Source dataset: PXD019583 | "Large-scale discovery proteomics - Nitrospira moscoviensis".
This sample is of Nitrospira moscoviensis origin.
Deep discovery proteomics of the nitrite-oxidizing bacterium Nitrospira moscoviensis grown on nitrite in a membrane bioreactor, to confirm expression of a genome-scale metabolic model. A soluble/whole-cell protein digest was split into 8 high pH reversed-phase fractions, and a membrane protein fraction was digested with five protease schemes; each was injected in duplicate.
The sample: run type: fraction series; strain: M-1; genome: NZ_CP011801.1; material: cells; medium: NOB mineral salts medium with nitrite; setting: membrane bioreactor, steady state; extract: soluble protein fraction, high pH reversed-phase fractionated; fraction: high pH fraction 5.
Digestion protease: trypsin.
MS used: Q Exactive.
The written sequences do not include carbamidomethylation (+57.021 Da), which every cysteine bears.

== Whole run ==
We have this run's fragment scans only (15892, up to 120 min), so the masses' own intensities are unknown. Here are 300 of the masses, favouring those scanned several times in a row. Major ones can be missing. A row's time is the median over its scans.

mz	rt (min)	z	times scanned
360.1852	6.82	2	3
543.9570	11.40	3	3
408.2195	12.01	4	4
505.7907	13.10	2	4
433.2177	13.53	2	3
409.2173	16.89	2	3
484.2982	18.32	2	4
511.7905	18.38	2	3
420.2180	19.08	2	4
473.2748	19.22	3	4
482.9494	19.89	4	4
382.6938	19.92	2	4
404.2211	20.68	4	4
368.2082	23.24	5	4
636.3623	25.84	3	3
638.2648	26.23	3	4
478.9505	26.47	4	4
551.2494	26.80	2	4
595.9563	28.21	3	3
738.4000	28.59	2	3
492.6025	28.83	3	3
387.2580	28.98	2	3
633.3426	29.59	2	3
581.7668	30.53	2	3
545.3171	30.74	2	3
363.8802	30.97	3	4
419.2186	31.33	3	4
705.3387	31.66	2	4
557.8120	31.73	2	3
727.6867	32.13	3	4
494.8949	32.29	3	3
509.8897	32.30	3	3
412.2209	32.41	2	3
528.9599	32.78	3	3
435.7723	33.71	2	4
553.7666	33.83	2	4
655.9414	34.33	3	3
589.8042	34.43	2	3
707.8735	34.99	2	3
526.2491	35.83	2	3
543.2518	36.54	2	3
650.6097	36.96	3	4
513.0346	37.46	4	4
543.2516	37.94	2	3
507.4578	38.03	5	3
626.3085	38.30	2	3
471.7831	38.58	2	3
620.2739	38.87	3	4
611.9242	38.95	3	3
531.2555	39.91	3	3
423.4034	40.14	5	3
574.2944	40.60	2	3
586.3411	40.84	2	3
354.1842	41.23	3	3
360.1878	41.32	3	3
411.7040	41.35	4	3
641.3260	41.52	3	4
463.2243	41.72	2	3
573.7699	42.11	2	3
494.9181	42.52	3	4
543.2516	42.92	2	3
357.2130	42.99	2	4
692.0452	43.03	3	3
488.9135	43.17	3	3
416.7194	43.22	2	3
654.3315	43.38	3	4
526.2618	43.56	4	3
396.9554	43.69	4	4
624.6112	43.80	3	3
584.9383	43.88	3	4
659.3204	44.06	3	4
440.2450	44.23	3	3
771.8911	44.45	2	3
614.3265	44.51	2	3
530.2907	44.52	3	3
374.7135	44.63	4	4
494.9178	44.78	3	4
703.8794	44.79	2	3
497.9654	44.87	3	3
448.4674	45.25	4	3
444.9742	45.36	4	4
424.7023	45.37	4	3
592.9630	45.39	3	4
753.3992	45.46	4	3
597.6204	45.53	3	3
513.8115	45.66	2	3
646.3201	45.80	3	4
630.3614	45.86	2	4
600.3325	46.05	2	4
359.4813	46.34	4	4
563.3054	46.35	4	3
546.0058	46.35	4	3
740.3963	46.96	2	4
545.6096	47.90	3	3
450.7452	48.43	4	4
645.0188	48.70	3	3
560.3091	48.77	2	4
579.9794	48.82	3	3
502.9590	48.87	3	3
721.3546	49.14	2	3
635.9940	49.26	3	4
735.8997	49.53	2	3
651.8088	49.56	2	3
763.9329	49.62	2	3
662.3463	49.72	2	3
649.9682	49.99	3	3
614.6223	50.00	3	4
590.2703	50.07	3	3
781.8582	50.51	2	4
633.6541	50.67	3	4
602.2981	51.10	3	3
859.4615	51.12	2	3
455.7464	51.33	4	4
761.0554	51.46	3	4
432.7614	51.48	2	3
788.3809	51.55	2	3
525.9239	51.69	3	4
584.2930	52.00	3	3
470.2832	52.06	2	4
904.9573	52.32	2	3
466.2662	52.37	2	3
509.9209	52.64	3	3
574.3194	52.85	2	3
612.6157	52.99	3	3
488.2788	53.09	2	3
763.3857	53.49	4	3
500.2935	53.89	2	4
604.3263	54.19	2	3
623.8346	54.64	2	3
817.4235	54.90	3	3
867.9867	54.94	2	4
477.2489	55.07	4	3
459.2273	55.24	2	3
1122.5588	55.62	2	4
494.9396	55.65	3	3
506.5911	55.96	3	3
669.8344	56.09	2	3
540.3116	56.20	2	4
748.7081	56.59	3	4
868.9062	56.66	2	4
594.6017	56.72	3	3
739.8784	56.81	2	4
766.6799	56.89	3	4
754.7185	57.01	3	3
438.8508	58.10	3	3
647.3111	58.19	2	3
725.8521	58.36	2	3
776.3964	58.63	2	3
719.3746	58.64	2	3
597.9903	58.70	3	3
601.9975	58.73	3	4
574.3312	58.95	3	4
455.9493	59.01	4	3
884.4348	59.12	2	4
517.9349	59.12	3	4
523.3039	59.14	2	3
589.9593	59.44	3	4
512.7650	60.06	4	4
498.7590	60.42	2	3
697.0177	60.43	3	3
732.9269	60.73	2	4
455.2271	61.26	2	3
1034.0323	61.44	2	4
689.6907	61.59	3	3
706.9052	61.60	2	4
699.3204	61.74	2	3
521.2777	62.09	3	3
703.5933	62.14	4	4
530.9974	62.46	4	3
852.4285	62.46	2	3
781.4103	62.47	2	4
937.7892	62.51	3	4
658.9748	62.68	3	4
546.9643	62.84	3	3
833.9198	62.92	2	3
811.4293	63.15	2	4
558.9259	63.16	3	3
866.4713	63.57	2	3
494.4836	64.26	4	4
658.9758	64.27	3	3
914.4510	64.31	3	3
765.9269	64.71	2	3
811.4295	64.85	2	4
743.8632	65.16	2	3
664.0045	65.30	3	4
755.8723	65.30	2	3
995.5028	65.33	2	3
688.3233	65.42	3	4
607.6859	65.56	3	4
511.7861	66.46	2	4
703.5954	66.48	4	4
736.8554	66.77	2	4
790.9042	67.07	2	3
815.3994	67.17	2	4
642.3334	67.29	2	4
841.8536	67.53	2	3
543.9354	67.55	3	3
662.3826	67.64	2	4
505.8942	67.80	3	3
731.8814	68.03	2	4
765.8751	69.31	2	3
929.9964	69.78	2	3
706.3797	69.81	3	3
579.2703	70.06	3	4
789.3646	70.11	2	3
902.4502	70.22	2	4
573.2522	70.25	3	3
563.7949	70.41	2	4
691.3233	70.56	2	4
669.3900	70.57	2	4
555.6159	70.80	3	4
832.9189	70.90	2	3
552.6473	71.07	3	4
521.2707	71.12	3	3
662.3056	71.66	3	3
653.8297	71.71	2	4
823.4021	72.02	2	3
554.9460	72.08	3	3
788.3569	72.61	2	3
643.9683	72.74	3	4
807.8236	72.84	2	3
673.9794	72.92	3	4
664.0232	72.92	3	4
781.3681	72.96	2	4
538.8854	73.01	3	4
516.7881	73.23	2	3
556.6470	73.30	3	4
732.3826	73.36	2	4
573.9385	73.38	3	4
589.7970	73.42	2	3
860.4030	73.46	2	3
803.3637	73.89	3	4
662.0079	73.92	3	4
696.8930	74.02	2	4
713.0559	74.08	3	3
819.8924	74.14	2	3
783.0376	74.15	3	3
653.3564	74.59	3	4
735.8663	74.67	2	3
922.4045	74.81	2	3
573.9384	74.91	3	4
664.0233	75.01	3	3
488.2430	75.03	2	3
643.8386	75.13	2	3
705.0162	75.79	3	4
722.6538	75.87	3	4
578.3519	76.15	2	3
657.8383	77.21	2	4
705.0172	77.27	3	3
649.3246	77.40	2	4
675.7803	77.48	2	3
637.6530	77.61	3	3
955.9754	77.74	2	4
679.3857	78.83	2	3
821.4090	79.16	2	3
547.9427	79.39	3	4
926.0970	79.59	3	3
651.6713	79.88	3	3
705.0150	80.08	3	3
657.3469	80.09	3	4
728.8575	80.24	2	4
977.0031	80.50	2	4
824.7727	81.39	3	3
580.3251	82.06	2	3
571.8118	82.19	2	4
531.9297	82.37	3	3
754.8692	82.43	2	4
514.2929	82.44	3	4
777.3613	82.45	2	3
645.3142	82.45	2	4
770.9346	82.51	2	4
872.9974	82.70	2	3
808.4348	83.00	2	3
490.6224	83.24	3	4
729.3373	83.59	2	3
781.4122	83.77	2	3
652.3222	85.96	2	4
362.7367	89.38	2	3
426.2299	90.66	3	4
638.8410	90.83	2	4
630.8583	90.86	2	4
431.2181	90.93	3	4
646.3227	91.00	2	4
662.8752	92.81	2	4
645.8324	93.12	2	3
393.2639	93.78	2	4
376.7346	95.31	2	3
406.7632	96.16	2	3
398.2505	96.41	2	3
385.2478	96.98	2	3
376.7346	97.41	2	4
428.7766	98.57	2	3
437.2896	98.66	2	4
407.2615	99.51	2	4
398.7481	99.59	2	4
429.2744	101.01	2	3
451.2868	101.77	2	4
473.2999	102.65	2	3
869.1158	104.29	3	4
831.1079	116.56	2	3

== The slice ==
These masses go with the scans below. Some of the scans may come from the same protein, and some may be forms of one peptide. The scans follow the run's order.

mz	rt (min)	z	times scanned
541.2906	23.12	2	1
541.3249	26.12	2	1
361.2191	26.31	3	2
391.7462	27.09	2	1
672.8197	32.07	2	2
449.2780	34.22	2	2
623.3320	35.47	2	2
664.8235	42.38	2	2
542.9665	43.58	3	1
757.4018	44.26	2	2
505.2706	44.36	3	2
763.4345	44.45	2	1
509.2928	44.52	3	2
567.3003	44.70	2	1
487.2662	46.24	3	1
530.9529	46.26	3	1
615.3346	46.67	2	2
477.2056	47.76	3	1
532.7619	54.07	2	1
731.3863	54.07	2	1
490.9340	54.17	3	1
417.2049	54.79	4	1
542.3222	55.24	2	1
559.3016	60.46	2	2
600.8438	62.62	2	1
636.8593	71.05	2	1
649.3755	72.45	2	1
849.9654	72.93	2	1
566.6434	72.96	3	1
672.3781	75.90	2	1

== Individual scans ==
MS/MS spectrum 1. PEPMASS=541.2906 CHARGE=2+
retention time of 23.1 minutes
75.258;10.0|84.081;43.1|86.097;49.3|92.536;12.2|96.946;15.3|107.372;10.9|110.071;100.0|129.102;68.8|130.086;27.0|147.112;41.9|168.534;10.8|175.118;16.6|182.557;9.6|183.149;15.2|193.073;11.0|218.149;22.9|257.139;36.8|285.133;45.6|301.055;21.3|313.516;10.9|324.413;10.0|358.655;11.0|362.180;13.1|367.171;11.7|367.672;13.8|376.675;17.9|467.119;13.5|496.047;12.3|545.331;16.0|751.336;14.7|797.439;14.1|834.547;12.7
Proposed peptide: HFHELSLAK - probable, 90%
Protein: Thiopurine S-methyltransferase (tpm, A0A0K2GB89)
Marked peaks: [(110.071, "imm. H"), (129.102, "y1-H2O"), (86.097, "imm. L/I"), (285.133, "b2"), (84.081, "imm. K-NH3"), (147.112, "y1"), (257.139, "a2"), (130.086, "y1-NH3"), (218.149, "y2"), (797.439, "y7"), (367.171, "b6-H2O(2+)")]

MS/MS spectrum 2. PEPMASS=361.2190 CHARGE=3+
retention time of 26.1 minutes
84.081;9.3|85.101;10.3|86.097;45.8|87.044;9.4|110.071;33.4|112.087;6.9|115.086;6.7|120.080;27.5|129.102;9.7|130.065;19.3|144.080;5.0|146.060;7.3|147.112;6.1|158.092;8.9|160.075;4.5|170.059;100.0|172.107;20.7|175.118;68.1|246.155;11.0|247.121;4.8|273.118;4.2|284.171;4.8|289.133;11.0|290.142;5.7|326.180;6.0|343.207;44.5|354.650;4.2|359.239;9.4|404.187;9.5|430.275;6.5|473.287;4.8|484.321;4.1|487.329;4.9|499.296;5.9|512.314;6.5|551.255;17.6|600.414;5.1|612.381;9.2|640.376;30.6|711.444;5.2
Proposed peptide: LRELAGVPAR - secure, 99%
Protein: Protein RecA (recA, A0A0K2GE94)
Marked peaks: [(175.118, "y1"), (86.097, "imm. L/I"), (343.207, "y3"), (640.376, "b6"), (172.107, "y3(2+)"), (246.155, "y2"), (612.381, "a6"), (158.092, "y1-NH3"), (112.087, "imm. R-NH3"), (512.314, "b4"), (326.180, "y3-NH3"), (499.296, "y5"), (484.321, "a4")]

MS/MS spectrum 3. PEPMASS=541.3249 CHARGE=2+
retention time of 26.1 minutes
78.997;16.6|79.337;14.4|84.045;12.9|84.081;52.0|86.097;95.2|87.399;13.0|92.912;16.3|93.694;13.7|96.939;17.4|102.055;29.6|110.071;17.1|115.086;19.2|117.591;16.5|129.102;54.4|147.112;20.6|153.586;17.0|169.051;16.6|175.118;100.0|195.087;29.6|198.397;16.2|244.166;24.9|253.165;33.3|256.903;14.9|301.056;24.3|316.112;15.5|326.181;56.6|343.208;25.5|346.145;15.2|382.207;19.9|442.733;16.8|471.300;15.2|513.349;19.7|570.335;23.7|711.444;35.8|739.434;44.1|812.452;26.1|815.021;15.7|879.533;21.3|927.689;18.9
Proposed peptide: LRELAGVPAR - probable, 90%
Protein: Protein RecA (recA, A0A0K2GE94)
Marked peaks: [(175.118, "y1"), (86.097, "imm. L/I"), (326.181, "y3-NH3"), (739.434, "b7"), (711.444, "a7"), (253.165, "b2-NH3"), (102.055, "imm. E"), (812.452, "y8"), (343.208, "y3"), (570.335, "y6"), (382.207, "b3-NH3"), (84.045, "imm. E-H2O")]

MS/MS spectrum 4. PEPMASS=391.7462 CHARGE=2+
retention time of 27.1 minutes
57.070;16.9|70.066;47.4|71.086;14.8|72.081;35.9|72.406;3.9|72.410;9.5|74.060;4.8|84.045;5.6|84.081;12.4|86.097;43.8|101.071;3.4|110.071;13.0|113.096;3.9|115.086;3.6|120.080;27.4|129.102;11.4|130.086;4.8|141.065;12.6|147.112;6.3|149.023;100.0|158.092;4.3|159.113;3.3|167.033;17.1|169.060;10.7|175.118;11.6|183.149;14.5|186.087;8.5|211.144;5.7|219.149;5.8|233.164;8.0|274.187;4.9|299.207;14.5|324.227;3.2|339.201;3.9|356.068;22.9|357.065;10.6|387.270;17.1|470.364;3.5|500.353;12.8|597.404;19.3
Proposed peptide: ANPLLVR - secure, 99%
Protein: Thiopurine S-methyltransferase (tpm, A0A0K2GB89)
Marked peaks: [(70.066, "imm. P"), (86.097, "imm. L/I"), (72.081, "imm. V"), (597.404, "y5"), (387.270, "y3"), (299.207, "y5(2+)"), (500.353, "y4"), (175.118, "y1"), (169.060, "b2-NH3"), (186.087, "b2"), (274.187, "y2"), (158.092, "a2"), (324.227, "int. PLL")]

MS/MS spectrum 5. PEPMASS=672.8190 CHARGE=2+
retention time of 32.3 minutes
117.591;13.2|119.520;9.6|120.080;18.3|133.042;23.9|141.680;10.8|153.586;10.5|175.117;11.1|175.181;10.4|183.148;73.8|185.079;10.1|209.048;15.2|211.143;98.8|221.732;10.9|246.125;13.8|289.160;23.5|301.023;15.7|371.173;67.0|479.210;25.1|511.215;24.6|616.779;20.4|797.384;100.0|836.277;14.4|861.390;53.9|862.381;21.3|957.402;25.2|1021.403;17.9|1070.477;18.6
Proposed peptide: LPLCPM(+15.99)AQENR - secure, 99%
Protein: 4-hydroxy-tetrahydrodipicolinate synthase (dapA, A0A0K2G8B5)
Marked peaks: [(797.384, "y7-CH4SO"), (211.143, "b2"), (183.148, "a2"), (371.173, "int. PLC"), (861.390, "y7"), (479.210, "y8-CH4SO(2+)"), (511.215, "y8(2+)"), (133.042, "imm. C(cam)"), (289.160, "y2"), (1021.403, "y8"), (175.117, "y1")]

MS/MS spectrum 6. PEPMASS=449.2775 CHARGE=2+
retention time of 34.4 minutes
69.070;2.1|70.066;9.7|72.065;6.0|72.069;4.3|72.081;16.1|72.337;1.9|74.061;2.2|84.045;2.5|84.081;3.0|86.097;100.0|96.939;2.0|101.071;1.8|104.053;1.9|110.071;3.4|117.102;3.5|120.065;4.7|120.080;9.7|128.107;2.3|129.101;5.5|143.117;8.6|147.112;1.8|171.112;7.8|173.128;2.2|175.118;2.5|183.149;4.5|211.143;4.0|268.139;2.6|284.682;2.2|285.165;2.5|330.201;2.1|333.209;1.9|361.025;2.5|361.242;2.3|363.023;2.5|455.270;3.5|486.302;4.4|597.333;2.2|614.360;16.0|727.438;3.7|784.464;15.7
Proposed peptide: LGIQRPLT - secure, 99%
Protein: Transcriptional regulator, NifA subfamily, Fis Family (NITMOv2_4005, A0A0K2GHP8)
Marked peaks: [(86.097, "imm. L/I"), (614.360, "y5"), (784.464, "y7"), (70.066, "imm. P"), (143.117, "a2"), (171.112, "b2"), (120.065, "y1"), (183.149, "int. PL-CO"), (486.302, "y4"), (211.143, "int. PL"), (727.438, "y6"), (455.270, "int. GIQR"), (84.045, "imm. Q-NH3"), (285.165, "int. QR"), (597.333, "y5-NH3"), (74.061, "imm. T"), (284.682, "b5(2+)"), (330.201, "y3"), (333.209, "b6(2+)"), (101.071, "imm. Q")]

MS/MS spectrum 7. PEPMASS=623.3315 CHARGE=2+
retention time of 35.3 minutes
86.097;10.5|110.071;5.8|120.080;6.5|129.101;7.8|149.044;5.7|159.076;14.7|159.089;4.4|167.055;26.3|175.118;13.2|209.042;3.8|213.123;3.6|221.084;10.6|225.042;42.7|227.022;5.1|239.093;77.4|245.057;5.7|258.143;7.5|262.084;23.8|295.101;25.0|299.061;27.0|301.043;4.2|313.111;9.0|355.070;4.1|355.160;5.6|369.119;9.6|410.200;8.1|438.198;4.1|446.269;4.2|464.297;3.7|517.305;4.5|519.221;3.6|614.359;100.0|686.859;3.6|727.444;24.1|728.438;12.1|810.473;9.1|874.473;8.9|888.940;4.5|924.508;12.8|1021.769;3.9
Proposed peptide: TGVNM(+15.99)LPATVAR - secure, 99%
Protein: 4-hydroxy-tetrahydrodipicolinate synthase (dapA, A0A0K2G8B5)
Marked peaks: [(614.359, "y6"), (727.444, "y7"), (159.076, "b2"), (175.118, "y1"), (86.097, "imm. L/I"), (810.473, "y8-CH4SO"), (874.473, "y8"), (258.143, "b3"), (355.160, "b4-NH3"), (517.305, "y5"), (446.269, "y4"), (519.221, "b5")]

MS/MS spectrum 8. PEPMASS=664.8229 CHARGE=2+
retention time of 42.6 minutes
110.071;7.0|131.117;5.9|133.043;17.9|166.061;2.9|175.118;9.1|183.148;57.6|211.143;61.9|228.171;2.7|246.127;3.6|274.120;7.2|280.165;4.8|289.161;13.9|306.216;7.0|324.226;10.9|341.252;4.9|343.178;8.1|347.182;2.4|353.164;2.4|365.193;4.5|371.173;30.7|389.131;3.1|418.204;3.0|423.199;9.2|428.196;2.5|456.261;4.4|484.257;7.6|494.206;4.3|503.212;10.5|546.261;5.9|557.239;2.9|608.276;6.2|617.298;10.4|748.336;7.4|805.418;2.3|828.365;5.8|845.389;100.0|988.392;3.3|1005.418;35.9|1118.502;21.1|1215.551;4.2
Compared with scan 5, the neutral mass is about 15.99 Da lighter. The peaks in common include that scan's b2, y1 and y2. Moved by the same mass, divided by the ion's charge: scan 5's y7 to 845.389, y8 to 1005.418, y8(2+) to 503.212.
Proposed peptide: LPLCPMAQENR - secure, 99%
Protein: 4-hydroxy-tetrahydrodipicolinate synthase (dapA, A0A0K2G8B5)
Marked peaks: [(845.389, "y7"), (211.143, "b2"), (183.148, "a2"), (1005.418, "y8"), (371.173, "int. PLC"), (1118.502, "y9"), (133.043, "imm. C(cam)"), (289.161, "y2"), (324.226, "b3"), (503.212, "y8(2+)"), (617.298, "y5"), (423.199, "y7(2+)"), (175.118, "y1"), (484.257, "b4"), (748.336, "y6"), (274.120, "int. LC"), (306.216, "b3-H2O"), (608.276, "y10(2+)"), (546.261, "y4"), (828.365, "y7-NH3"), (456.261, "a4"), (494.206, "y8-H2O(2+)"), (1215.551, "y10"), (246.127, "int. LC-CO"), (988.392, "y8-NH3"), (389.131, "int. CPM"), (418.204, "y3"), (557.239, "int. PMAQE"), (428.196, "int. PMAQ")]

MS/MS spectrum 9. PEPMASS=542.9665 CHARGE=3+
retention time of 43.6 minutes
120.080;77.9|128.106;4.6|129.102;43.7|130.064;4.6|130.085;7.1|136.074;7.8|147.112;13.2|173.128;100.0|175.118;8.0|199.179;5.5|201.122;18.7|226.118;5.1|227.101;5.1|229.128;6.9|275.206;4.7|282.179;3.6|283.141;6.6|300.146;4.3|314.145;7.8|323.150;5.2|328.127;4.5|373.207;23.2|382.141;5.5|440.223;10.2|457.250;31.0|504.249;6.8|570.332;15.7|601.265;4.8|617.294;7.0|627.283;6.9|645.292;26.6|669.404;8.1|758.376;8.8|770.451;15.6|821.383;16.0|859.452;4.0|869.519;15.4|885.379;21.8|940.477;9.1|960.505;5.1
Proposed peptide: RSDANTIVTVLPGQR - secure, 99%
Protein: Tyrosine--tRNA ligase (tyrS, A0A0K2GCB0)
Marked peaks: [(457.250, "y4"), (645.292, "b6"), (570.332, "y5"), (770.451, "y7"), (869.519, "y8"), (440.223, "y4-NH3"), (940.477, "b9-H2O"), (758.376, "b7"), (669.404, "y6"), (175.118, "y1"), (314.145, "b6-H2O(2+)"), (617.294, "a6"), (229.128, "y4(2+)"), (627.283, "b6-H2O"), (283.141, "int. PGQ"), (323.150, "b6(2+)")]

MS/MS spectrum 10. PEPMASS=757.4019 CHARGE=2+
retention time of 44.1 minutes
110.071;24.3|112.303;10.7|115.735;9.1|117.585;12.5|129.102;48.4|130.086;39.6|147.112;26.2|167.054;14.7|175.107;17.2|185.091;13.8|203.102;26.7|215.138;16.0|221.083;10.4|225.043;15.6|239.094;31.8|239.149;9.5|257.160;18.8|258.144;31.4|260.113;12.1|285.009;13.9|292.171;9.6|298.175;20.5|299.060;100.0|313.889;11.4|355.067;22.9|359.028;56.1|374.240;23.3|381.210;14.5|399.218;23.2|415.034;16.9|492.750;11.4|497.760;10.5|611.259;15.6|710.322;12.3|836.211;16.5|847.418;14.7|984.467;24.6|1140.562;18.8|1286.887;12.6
Proposed peptide: TTLTLHCIAEVQK - probable, 90%
Protein: Protein RecA (recA, A0A0K2GE94)
Marked peaks: [(129.102, "y1-H2O"), (130.086, "y1-NH3"), (258.144, "y2-NH3"), (203.102, "b2"), (147.112, "y1"), (110.071, "imm. H"), (374.240, "y3"), (399.218, "b4-H2O"), (298.175, "b3-H2O"), (257.160, "y2-H2O"), (1140.562, "b10"), (175.107, "a2"), (847.418, "y7"), (185.091, "b2-H2O"), (492.750, "y8(2+)")]

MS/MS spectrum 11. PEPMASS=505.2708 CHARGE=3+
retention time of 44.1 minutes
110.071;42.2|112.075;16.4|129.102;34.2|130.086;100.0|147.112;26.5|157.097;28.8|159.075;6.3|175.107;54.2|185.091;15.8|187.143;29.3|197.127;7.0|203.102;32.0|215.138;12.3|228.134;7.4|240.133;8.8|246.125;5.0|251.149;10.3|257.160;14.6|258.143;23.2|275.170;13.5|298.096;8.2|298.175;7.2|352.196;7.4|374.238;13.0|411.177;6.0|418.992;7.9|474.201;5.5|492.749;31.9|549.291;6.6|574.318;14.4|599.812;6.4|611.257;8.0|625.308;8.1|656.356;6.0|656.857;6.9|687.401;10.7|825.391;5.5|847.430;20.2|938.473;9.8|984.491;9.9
Same neutral mass as scan 10, at another charge and at about the same time. Shared peaks include that scan's b2, y1, y3, y7 and y8(2+).
Proposed peptide: TTLTLHCIAEVQK - secure, 99%
Protein: Protein RecA (recA, A0A0K2GE94)
Marked peaks: [(130.086, "y1-NH3"), (175.107, "a2"), (110.071, "imm. H"), (129.102, "y1-H2O"), (203.102, "b2"), (492.749, "y8(2+)"), (187.143, "int. TL-CO"), (147.112, "y1"), (258.143, "y2-NH3"), (847.430, "y7"), (185.091, "b2-H2O"), (257.160, "y2-H2O"), (574.318, "y5"), (275.170, "y2"), (374.238, "y3"), (215.138, "int. TL"), (687.401, "y6"), (251.149, "int. LH"), (984.491, "y8"), (298.096, "int. HC"), (352.196, "int. TLH"), (228.134, "int. VQ"), (298.175, "b3-H2O"), (197.127, "int. TL-H2O"), (656.857, "y11(2+) M+1"), (549.291, "y9(2+)"), (599.812, "y10(2+)"), (656.356, "y11(2+)"), (411.177, "int. LHC"), (474.201, "int. CIAE")]

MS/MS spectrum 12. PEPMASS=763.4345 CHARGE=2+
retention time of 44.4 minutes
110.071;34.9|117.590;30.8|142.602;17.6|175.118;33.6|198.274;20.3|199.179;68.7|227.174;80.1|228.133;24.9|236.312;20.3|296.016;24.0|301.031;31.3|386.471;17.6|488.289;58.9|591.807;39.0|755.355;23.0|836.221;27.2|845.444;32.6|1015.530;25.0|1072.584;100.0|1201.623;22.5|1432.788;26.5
Proposed peptide: LIVQGGIELDGQKR - probable, 90%
Protein: Tyrosine--tRNA ligase (tyrS, A0A0K2GCB0)
Marked peaks: [(1072.584, "y10"), (227.174, "b2"), (199.179, "a2"), (488.289, "y4"), (591.807, "y11-H2O(2+)"), (175.118, "y1"), (845.444, "y7"), (228.133, "int. VQ")]

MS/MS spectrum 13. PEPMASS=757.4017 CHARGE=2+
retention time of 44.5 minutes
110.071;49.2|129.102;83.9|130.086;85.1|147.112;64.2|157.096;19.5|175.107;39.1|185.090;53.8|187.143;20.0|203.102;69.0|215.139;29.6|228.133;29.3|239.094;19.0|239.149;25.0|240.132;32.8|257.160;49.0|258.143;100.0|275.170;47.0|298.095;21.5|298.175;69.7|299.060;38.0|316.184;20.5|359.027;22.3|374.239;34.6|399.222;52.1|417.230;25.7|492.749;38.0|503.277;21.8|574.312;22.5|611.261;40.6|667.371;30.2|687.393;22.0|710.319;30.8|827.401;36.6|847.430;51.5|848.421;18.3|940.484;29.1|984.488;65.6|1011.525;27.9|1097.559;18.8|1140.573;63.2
Same precursor as scan 10 and at about the same time. Recurring here: that scan's b2, b10, y1, y3, y7 and y8(2+).
Proposed peptide: TTLTLHCIAEVQK - secure, 99%
Protein: Protein RecA (recA, A0A0K2GE94)
Marked peaks: [(258.143, "y2-NH3"), (130.086, "y1-NH3"), (129.102, "y1-H2O"), (298.175, "b3-H2O"), (203.102, "b2"), (984.488, "y8"), (147.112, "y1"), (1140.573, "b10"), (185.090, "b2-H2O"), (399.222, "b4-H2O"), (847.430, "y7"), (110.071, "imm. H"), (257.160, "y2-H2O"), (275.170, "y2"), (175.107, "a2"), (492.749, "y8(2+)"), (827.401, "b7"), (374.239, "y3"), (667.371, "b6"), (215.139, "int. TL"), (228.133, "int. VQ"), (940.484, "b8"), (1011.525, "b9"), (417.230, "b4"), (574.312, "y5"), (687.393, "y6"), (503.277, "y4"), (298.095, "int. HC"), (316.184, "b3"), (187.143, "int. TL-CO"), (1097.559, "y9")]

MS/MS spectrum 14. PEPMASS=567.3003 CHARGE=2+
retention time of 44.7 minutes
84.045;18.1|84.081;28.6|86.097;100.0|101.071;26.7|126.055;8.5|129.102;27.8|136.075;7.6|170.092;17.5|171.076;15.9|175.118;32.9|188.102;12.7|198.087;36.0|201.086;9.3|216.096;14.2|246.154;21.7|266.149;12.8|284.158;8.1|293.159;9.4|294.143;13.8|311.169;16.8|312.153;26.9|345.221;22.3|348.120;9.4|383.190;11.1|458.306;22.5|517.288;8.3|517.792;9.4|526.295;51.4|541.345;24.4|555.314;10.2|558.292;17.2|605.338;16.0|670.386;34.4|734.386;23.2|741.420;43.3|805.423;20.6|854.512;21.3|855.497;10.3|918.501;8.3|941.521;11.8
Proposed peptide: QSLAEM(+15.99)IVAR - secure, 99%
Protein: Tyrosine--tRNA ligase (tyrS, A0A0K2GCB0)
Marked peaks: [(86.097, "imm. L/I"), (741.420, "y7-CH4SO"), (198.087, "b2-H2O"), (670.386, "y6-CH4SO"), (175.118, "y1"), (312.153, "b3-NH3"), (101.071, "a1"), (541.345, "y5-CH4SO"), (734.386, "y6"), (458.306, "y4"), (345.221, "y3"), (246.154, "y2"), (805.423, "y7"), (84.045, "imm. E-H2O"), (558.292, "p-H2O(2+)"), (311.169, "b3-H2O"), (605.338, "y5"), (216.096, "b2"), (188.102, "a2"), (383.190, "b4-NH3"), (348.120, "int. AEM(+15.99)"), (201.086, "int. AE"), (918.501, "y8")]

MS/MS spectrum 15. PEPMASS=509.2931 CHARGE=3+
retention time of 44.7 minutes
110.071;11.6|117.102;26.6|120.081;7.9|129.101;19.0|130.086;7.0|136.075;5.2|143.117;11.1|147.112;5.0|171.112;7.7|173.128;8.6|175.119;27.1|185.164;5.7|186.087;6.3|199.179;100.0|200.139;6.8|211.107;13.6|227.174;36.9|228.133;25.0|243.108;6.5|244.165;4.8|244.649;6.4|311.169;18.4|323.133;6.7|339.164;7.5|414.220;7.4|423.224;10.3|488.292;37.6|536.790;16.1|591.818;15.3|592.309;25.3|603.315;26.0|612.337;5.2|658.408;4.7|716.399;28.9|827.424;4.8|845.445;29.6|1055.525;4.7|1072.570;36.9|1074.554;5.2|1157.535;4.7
The same neutral mass as scan 12, in a different charge state and at about the same time. Recurring here: scan 12's b2, y1, y4, y7 and y10.
Proposed peptide: LIVQGGIELDGQKR - secure, 99%
Protein: Tyrosine--tRNA ligase (tyrS, A0A0K2GCB0)
Marked peaks: [(199.179, "a2"), (488.292, "y4"), (227.174, "b2"), (1072.570, "y10"), (845.445, "y7"), (716.399, "y6"), (175.119, "y1"), (603.315, "y5"), (592.309, "y11-NH3(2+)"), (228.133, "int. VQ"), (536.790, "y10(2+)"), (591.818, "y11-H2O(2+)"), (143.117, "int. GI-CO"), (423.224, "y7(2+)"), (171.112, "int. GI"), (414.220, "y7-H2O(2+)"), (200.139, "int. VQ-CO"), (243.108, "int. QGG"), (244.649, "y4(2+)"), (186.087, "int. QG"), (827.424, "y7-H2O")]

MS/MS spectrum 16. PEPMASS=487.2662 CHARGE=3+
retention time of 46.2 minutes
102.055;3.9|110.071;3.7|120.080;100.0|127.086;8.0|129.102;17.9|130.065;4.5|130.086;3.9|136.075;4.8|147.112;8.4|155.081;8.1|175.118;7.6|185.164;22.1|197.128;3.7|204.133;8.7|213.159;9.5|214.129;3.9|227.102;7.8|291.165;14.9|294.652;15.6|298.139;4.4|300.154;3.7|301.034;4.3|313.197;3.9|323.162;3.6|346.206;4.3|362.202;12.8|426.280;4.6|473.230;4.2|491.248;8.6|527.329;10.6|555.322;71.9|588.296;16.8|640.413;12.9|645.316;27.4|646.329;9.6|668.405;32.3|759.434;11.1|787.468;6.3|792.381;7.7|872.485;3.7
Proposed peptide: GRVIEIFGPEASGK - secure, 99%
Protein: Protein RecA (recA, A0A0K2GE94)
Marked peaks: [(120.080, "imm. F"), (555.322, "b5"), (668.405, "b6"), (645.316, "y7"), (185.164, "int. VI-CO"), (129.102, "y1-H2O"), (588.296, "y6"), (294.652, "y6(2+)"), (291.165, "y3"), (640.413, "a6"), (362.202, "y4"), (527.329, "a5"), (213.159, "int. VI"), (204.133, "y2"), (491.248, "y5"), (147.112, "y1"), (155.081, "int. GP"), (127.086, "int. GP-CO"), (227.102, "int. PE"), (792.381, "y8"), (426.280, "b4"), (298.139, "int. PEA"), (473.230, "y5-H2O"), (313.197, "b3"), (102.055, "imm. E"), (214.129, "b2"), (130.086, "y1-NH3"), (872.485, "b8"), (323.162, "y7(2+)")]

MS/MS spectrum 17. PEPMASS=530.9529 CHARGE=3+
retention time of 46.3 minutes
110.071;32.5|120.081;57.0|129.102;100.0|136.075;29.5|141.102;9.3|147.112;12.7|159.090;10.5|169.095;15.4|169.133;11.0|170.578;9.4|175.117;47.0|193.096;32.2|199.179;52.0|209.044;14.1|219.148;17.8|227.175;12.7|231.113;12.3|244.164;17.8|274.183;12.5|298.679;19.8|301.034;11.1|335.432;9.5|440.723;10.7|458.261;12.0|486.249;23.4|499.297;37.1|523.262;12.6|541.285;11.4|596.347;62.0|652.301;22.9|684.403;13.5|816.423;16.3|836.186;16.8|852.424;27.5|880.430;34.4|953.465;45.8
Proposed peptide: ILDPAKTTVEFNSR - secure, 99%
Protein: Tyrosine--tRNA ligase (tyrS, A0A0K2GCB0)
Marked peaks: [(120.081, "imm. F"), (199.179, "a2"), (175.117, "y1"), (953.465, "y8"), (852.424, "y7"), (652.301, "y5"), (227.175, "b2"), (523.262, "y4"), (541.285, "y9(2+)")]

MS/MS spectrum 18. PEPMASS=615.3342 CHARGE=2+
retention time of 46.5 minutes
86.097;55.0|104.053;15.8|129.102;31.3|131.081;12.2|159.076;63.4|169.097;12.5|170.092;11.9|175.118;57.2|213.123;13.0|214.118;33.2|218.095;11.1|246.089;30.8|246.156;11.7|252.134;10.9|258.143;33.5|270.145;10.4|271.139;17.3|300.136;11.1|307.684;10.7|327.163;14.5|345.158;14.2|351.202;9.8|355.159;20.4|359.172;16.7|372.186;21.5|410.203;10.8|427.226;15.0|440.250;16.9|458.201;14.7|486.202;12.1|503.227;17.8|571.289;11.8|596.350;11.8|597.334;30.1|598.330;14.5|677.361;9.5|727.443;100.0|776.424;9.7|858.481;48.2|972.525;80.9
Against scan 7, this peptide measures about 15.99 Da lighter. Recurring here: that scan's b2, b3, y1 and y7. Shifted by that mass: that scan's b5 to 503.227, y8 to 858.481.
Proposed peptide: TGVNMLPATVAR - secure, 99%
Protein: 4-hydroxy-tetrahydrodipicolinate synthase (dapA, A0A0K2G8B5)
Marked peaks: [(727.443, "y7"), (972.525, "y9"), (159.076, "b2"), (175.118, "y1"), (86.097, "imm. L/I"), (858.481, "y8"), (258.143, "b3"), (214.118, "int. VN"), (246.089, "int. NM"), (597.334, "y6-NH3"), (372.186, "b4"), (355.159, "b4-NH3"), (503.227, "b5"), (271.139, "int. GVN"), (440.250, "int. PATVA"), (359.172, "int. NML"), (104.053, "imm. M"), (345.158, "int. VNM"), (169.097, "int. PA"), (131.081, "a2"), (486.202, "b5-NH3"), (596.350, "y6-H2O"), (246.156, "y2"), (218.095, "int. NM-CO"), (252.134, "int. PAT-H2O"), (307.684, "y6(2+)"), (270.145, "int. PAT")]

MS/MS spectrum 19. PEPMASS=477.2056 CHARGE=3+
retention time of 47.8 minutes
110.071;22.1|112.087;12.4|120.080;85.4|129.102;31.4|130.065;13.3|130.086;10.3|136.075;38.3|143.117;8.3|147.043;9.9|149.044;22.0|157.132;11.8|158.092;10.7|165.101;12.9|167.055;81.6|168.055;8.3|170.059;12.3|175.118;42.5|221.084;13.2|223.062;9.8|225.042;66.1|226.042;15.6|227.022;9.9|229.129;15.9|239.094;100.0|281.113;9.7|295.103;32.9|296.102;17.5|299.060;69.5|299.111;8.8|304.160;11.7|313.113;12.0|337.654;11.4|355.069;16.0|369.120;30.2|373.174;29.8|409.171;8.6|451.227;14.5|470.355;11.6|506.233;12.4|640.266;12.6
Proposed peptide: unknown

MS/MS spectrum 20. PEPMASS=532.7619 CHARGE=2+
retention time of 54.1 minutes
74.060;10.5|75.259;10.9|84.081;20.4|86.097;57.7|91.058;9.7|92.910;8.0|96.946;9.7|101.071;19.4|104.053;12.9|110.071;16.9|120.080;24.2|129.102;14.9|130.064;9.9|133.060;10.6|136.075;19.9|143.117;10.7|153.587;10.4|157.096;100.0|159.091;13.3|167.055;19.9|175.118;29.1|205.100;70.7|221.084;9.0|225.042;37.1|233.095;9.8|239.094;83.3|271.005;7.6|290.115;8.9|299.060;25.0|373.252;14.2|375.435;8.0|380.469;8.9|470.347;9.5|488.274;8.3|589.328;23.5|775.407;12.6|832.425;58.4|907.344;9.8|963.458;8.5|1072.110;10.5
Proposed peptide: TMGWTDVVR - secure, 99%
Protein: Transcriptional regulator, MarR family (NITMOv2_1992, A0A0K2GC37)
Marked peaks: [(205.100, "a2"), (832.425, "y7"), (175.118, "y1"), (589.328, "y5"), (373.252, "y3"), (159.091, "imm. W"), (104.053, "imm. M"), (775.407, "y6"), (74.060, "a1"), (233.095, "b2"), (290.115, "b3"), (963.458, "y8"), (488.274, "y4")]

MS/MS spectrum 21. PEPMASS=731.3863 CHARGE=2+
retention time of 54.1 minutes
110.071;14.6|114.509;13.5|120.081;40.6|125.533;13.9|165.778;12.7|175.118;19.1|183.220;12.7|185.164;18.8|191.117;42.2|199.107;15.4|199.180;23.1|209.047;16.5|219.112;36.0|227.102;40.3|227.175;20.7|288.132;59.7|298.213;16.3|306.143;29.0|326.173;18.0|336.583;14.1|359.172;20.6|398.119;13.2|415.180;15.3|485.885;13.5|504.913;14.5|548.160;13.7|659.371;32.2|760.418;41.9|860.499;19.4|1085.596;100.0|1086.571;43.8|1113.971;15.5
Proposed peptide: AFSAPEVTGTGK(+27.99)LR - outside chance, 35%
Protein: ACT domain-containing protein (NITMOv2_2302, A0A0K2GCP3), if the peptide is right
Marked peaks: [(1085.596, "y10"), (288.132, "b3-H2O"), (191.117, "a2"), (760.418, "y7"), (120.081, "imm. F"), (227.102, "int. PE"), (219.112, "b2"), (659.371, "y6"), (306.143, "b3"), (359.172, "b4-H2O"), (175.118, "y1"), (199.107, "int. PE-CO")]

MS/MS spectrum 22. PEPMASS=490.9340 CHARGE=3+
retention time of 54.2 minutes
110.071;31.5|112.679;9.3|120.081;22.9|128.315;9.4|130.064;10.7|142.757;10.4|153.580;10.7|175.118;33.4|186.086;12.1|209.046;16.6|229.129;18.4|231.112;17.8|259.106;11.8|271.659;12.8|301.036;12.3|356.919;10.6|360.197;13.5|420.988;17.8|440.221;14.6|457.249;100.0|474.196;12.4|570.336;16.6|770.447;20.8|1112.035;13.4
Against scan 9, this peptide measures about 156.10 Da lighter. Shared peaks include scan 9's y1, y4, y4(2+), y5 and y7.
Proposed peptide: SDANTIVTVLPGQR - probable, 90%
Protein: Tyrosine--tRNA ligase (tyrS, A0A0K2GCB0)
Marked peaks: [(457.249, "y4"), (175.118, "y1"), (770.447, "y7"), (229.129, "y4(2+)"), (570.336, "y5"), (440.221, "y4-NH3"), (360.197, "y3"), (186.086, "int. AN")]

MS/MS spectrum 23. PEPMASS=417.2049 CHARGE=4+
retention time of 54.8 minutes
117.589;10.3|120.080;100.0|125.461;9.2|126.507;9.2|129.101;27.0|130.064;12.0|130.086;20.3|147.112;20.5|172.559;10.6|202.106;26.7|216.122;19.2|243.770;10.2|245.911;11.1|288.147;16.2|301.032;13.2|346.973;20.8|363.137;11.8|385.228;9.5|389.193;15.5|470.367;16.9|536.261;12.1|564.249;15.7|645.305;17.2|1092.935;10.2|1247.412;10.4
Proposed peptide: RMEFEQLDHSVFK - probable, 90%
Protein: Transcriptional regulator, NifA subfamily, Fis Family (NITMOv2_4005, A0A0K2GHP8)
Marked peaks: [(120.080, "imm. F"), (129.101, "y1-H2O"), (147.112, "y1"), (130.086, "y1-NH3"), (288.147, "b2"), (564.249, "b4"), (389.193, "a3"), (536.261, "a4")]

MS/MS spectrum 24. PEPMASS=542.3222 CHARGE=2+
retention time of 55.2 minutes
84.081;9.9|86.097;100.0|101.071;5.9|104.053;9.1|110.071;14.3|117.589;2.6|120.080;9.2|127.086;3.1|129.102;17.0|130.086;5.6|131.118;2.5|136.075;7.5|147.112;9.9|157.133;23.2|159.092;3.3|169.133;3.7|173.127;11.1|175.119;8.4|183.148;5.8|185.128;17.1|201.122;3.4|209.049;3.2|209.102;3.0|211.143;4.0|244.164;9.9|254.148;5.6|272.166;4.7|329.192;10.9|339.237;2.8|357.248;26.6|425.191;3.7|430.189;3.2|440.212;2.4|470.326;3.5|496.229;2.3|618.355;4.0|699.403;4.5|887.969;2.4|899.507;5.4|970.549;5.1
Proposed peptide: IASINDLPIK - secure, 99%
Protein: 50S ribosomal protein L21 (NITMOv2_1282, A0A0K2G9U1)
Marked peaks: [(86.097, "imm. L/I"), (357.248, "y3"), (157.133, "a2"), (185.128, "b2"), (129.102, "y1-H2O"), (173.127, "int. SI-CO"), (147.112, "y1"), (244.164, "a3"), (84.081, "imm. K-NH3"), (183.148, "int. LP-CO"), (254.148, "b3-H2O"), (130.086, "y1-NH3"), (899.507, "y8"), (970.549, "y9"), (272.166, "b3"), (699.403, "y6"), (211.143, "int. LP"), (470.326, "y4"), (201.122, "int. SI"), (430.189, "int. SIND"), (339.237, "y3-H2O"), (440.212, "int. NDLP")]

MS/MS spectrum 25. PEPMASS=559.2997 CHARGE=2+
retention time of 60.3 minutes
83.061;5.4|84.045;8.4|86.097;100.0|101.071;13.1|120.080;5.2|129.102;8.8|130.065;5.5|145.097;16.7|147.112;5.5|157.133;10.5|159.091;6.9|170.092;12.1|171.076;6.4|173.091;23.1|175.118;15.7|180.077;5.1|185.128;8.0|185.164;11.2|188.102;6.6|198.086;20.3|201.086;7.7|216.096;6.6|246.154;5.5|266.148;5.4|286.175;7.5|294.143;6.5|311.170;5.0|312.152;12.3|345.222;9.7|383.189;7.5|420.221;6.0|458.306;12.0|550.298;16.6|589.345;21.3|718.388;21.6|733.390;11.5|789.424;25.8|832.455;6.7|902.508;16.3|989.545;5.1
Relative to scan 14, the neutral mass is about 16.00 Da lighter. Shared peaks include scan 14's b2, y1, y2, y3 and y4. Moved by the same mass: that scan's y5 to 589.345, y6 to 718.388, y7 to 789.424, y8 to 902.508.
Proposed peptide: QSLAEMIVAR - probable, 90%
Protein: Tyrosine--tRNA ligase (tyrS, A0A0K2GCB0)
Marked peaks: [(86.097, "imm. L/I"), (789.424, "y7"), (173.091, "int. AE-CO"), (718.388, "y6"), (589.345, "y5"), (198.086, "b2-H2O"), (550.298, "p-H2O(2+)"), (902.508, "y8"), (175.118, "y1"), (101.071, "a1"), (312.152, "b3-NH3"), (458.306, "y4"), (157.133, "int. LA-CO"), (345.222, "y3"), (84.045, "imm. E-H2O"), (185.128, "int. LA"), (201.086, "int. AE"), (383.189, "b4-NH3"), (188.102, "a2"), (216.096, "b2"), (246.154, "y2"), (989.545, "y9"), (311.170, "b3-H2O")]

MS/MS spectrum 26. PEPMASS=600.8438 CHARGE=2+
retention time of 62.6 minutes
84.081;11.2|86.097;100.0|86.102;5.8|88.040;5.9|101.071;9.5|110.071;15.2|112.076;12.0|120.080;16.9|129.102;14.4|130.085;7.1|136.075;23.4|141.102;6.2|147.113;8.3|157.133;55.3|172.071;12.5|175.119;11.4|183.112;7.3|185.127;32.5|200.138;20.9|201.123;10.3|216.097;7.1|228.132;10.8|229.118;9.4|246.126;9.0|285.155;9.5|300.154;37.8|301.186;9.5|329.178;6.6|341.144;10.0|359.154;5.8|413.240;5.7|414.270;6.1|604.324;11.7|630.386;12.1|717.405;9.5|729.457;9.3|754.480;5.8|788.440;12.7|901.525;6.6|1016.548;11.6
Proposed peptide: ALDLALSQIEK - secure, 99%
Protein: Protein RecA (recA, A0A0K2GE94)
Marked peaks: [(86.097, "imm. L/I"), (157.133, "a2"), (300.154, "b3"), (185.127, "b2"), (129.102, "y1-H2O"), (788.440, "y7"), (604.324, "y5"), (1016.548, "y9"), (84.081, "imm. K-NH3"), (201.123, "int. LS"), (101.071, "imm. Q"), (717.405, "y6"), (229.118, "int. LD"), (147.113, "y1"), (183.112, "int. LS-H2O"), (216.097, "int. SQ"), (130.085, "y1-NH3"), (901.525, "y8"), (329.178, "int. LSQ"), (88.040, "imm. D"), (413.240, "b4")]

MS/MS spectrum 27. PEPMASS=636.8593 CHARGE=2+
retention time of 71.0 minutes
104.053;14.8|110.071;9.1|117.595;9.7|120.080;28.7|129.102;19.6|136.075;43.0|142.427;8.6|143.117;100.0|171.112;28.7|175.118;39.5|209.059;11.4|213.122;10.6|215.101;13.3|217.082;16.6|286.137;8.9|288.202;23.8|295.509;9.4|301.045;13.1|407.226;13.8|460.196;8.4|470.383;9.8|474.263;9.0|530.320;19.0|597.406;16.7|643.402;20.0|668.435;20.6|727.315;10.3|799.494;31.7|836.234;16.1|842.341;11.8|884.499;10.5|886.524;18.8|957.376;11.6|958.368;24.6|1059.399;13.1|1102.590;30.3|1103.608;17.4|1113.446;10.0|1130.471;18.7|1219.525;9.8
Proposed peptide: GIDTSGVILELR - secure, 99%
Protein: Transcriptional regulator, NifA subfamily, Fis Family (NITMOv2_4005, A0A0K2GHP8)
Marked peaks: [(143.117, "a2"), (175.118, "y1"), (799.494, "y7"), (1102.590, "y10"), (171.112, "b2"), (288.202, "y2"), (643.402, "y5"), (530.320, "y4"), (886.524, "y8"), (286.137, "b3")]

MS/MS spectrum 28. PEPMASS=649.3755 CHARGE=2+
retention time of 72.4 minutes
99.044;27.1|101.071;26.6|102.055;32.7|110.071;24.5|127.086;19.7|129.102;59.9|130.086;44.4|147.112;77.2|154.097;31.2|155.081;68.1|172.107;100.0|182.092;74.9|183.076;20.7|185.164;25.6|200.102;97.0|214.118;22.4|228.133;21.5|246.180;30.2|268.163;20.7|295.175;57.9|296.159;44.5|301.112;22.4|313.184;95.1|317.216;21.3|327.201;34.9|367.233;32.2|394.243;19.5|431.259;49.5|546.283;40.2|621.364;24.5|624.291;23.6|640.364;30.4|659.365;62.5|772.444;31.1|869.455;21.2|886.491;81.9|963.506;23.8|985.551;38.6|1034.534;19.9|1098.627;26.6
Proposed peptide: QALVNLLDNAVK - secure, 99%
Protein: histidine kinase (NITMOv2_1523, A0A0K2GAI2)
Marked peaks: [(172.107, "a2"), (200.102, "b2"), (313.184, "b3"), (886.491, "y8"), (147.112, "y1"), (182.092, "b2-H2O"), (659.365, "y6"), (129.102, "y1-H2O"), (295.175, "b3-H2O"), (431.259, "y4"), (296.159, "b3-NH3"), (130.086, "y1-NH3"), (546.283, "y5"), (985.551, "y9"), (327.201, "int. LVN"), (772.444, "y7"), (640.364, "p-H2O(2+)"), (246.180, "y2"), (101.071, "a1"), (1098.627, "y10"), (621.364, "b6-H2O"), (963.506, "b9-H2O"), (301.112, "int. DNA"), (214.118, "int. VN"), (228.133, "int. NL"), (317.216, "y3"), (869.455, "y8-NH3"), (183.076, "b2-NH3"), (1034.534, "b10-H2O"), (394.243, "b4-H2O")]

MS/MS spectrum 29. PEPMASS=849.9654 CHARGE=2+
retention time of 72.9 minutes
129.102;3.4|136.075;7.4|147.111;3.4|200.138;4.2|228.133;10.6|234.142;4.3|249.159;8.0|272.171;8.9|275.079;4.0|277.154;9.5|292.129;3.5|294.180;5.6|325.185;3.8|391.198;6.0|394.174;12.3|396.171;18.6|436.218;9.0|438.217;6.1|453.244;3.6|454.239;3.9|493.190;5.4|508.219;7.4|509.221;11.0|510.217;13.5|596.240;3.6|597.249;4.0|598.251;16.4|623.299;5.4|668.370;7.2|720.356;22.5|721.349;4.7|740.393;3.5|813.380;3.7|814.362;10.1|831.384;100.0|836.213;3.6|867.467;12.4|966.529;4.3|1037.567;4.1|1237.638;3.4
Proposed peptide: YLLAAEAVGAAPLGEPR isolated at M+1 - probable, 90%
Protein: Putative Lipopolysaccharide heptosyltransferase II (NITMOv2_3526, A0A0K2GG45)
Marked peaks: [(867.467, "y9"), (277.154, "b2"), (272.171, "y2"), (249.159, "a2"), (136.075, "imm. Y"), (668.370, "y6"), (966.529, "y10"), (1037.567, "y11"), (1237.638, "y13")]

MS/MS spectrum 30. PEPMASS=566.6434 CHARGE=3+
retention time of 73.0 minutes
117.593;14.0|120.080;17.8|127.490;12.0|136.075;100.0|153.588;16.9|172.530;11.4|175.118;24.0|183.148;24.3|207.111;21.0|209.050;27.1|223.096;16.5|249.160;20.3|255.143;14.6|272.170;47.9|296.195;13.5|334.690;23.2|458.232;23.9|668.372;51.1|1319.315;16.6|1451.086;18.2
Proposed peptide: YLLAAEAVGAAPLGEPR - probable, 90%
Protein: Putative Lipopolysaccharide heptosyltransferase II (NITMOv2_3526, A0A0K2GG45)
Marked peaks: [(136.075, "imm. Y"), (668.372, "y6"), (272.170, "y2"), (175.118, "y1"), (458.232, "y4"), (334.690, "y6(2+)"), (249.160, "a2"), (255.143, "y2-NH3")]

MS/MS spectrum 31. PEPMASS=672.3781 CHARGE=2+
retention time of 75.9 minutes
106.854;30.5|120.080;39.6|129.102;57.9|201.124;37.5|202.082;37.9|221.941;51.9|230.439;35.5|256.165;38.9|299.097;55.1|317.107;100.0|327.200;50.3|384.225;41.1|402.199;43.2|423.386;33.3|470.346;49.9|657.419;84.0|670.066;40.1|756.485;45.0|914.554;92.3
Proposed peptide: GGSDLSAVALAAALK - probable, 90%
Protein: Aspartokinase (lysC, A0A0K2GIY5)
Marked peaks: [(317.107, "b4"), (914.554, "y10"), (657.419, "y7"), (129.102, "y1-H2O"), (299.097, "b4-H2O"), (327.200, "int. ALAA"), (756.485, "y8"), (202.082, "b3")]

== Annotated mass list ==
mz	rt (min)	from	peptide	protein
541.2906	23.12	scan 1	HFHELSLAK	tpm
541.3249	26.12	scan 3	LRELAGVPAR	recA
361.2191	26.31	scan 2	LRELAGVPAR	recA
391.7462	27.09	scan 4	ANPLLVR	tpm
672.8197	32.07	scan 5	LPLCPM(+15.99)AQENR	dapA
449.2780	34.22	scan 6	LGIQRPLT	Transcriptional regulator, NifA subfamily, Fis Family (A0A0K2GHP8)
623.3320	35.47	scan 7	TGVNM(+15.99)LPATVAR	dapA
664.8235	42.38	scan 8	LPLCPMAQENR	dapA
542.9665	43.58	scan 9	RSDANTIVTVLPGQR	tyrS
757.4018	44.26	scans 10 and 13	TTLTLHCIAEVQK	recA
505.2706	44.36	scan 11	TTLTLHCIAEVQK	recA
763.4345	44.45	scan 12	LIVQGGIELDGQKR	tyrS
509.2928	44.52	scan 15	LIVQGGIELDGQKR	tyrS
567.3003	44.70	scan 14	QSLAEM(+15.99)IVAR	tyrS
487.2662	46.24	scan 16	GRVIEIFGPEASGK	recA
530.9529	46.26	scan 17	ILDPAKTTVEFNSR	tyrS
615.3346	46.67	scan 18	TGVNMLPATVAR	dapA
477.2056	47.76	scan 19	unknown	-
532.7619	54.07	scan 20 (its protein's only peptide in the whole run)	TMGWTDVVR	Transcriptional regulator, MarR family (A0A0K2GC37) (rests on one peptide)
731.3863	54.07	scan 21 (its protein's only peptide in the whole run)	AFSAPEVTGTGK(+27.99)LR (only a guess)	ACT domain-containing protein (A0A0K2GCP3), if the peptide is right (rests on one peptide)
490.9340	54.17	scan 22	SDANTIVTVLPGQR	tyrS
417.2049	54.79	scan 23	RMEFEQLDHSVFK	Transcriptional regulator, NifA subfamily, Fis Family (A0A0K2GHP8)
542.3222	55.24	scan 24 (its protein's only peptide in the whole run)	IASINDLPIK	50S ribosomal protein L21 (A0A0K2G9U1) (rests on one peptide)
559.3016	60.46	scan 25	QSLAEMIVAR	tyrS
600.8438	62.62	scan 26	ALDLALSQIEK	recA
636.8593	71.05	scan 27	GIDTSGVILELR	Transcriptional regulator, NifA subfamily, Fis Family (A0A0K2GHP8)
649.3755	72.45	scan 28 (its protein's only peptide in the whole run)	QALVNLLDNAVK	histidine kinase (A0A0K2GAI2) (rests on one peptide)
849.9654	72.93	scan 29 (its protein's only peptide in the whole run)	YLLAAEAVGAAPLGEPR isolated at M+1	Putative Lipopolysaccharide heptosyltransferase II (A0A0K2GG45) (rests on one peptide)
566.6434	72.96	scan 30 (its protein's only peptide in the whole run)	YLLAAEAVGAAPLGEPR	Putative Lipopolysaccharide heptosyltransferase II (A0A0K2GG45) (rests on one peptide)
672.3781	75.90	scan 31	GGSDLSAVALAAALK	lysC

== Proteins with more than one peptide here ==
- Scans 1 and 4: 2 peptides of Thiopurine S-methyltransferase (tpm, A0A0K2GB89). These scans cover residues 22-37 of its 212 residues.
- Scans 2, 3, 10, 11, 13, 16 and 26: 4 peptides of Protein RecA (recA, A0A0K2GE94). These scans cover residues 10-20, 61-87 and 325-334 of its 357 residues.
- Scans 5, 7, 8 and 18: 2 peptides of 4-hydroxy-tetrahydrodipicolinate synthase (dapA, A0A0K2G8B5). These scans cover residues 138-149 and 267-277 of its 290 residues.
- Scans 6, 23 and 27: 3 peptides of Transcriptional regulator, NifA subfamily, Fis Family (NITMOv2_4005, A0A0K2GHP8). These scans cover residues 311-323, 416-427 and 790-797 of its 797 residues.
- Scans 9, 12, 14, 15, 17, 22 and 25: 5 peptides of Tyrosine--tRNA ligase (tyrS, A0A0K2GCB0). These scans cover residues 115-128, 285-294 and 359-386 of its 403 residues.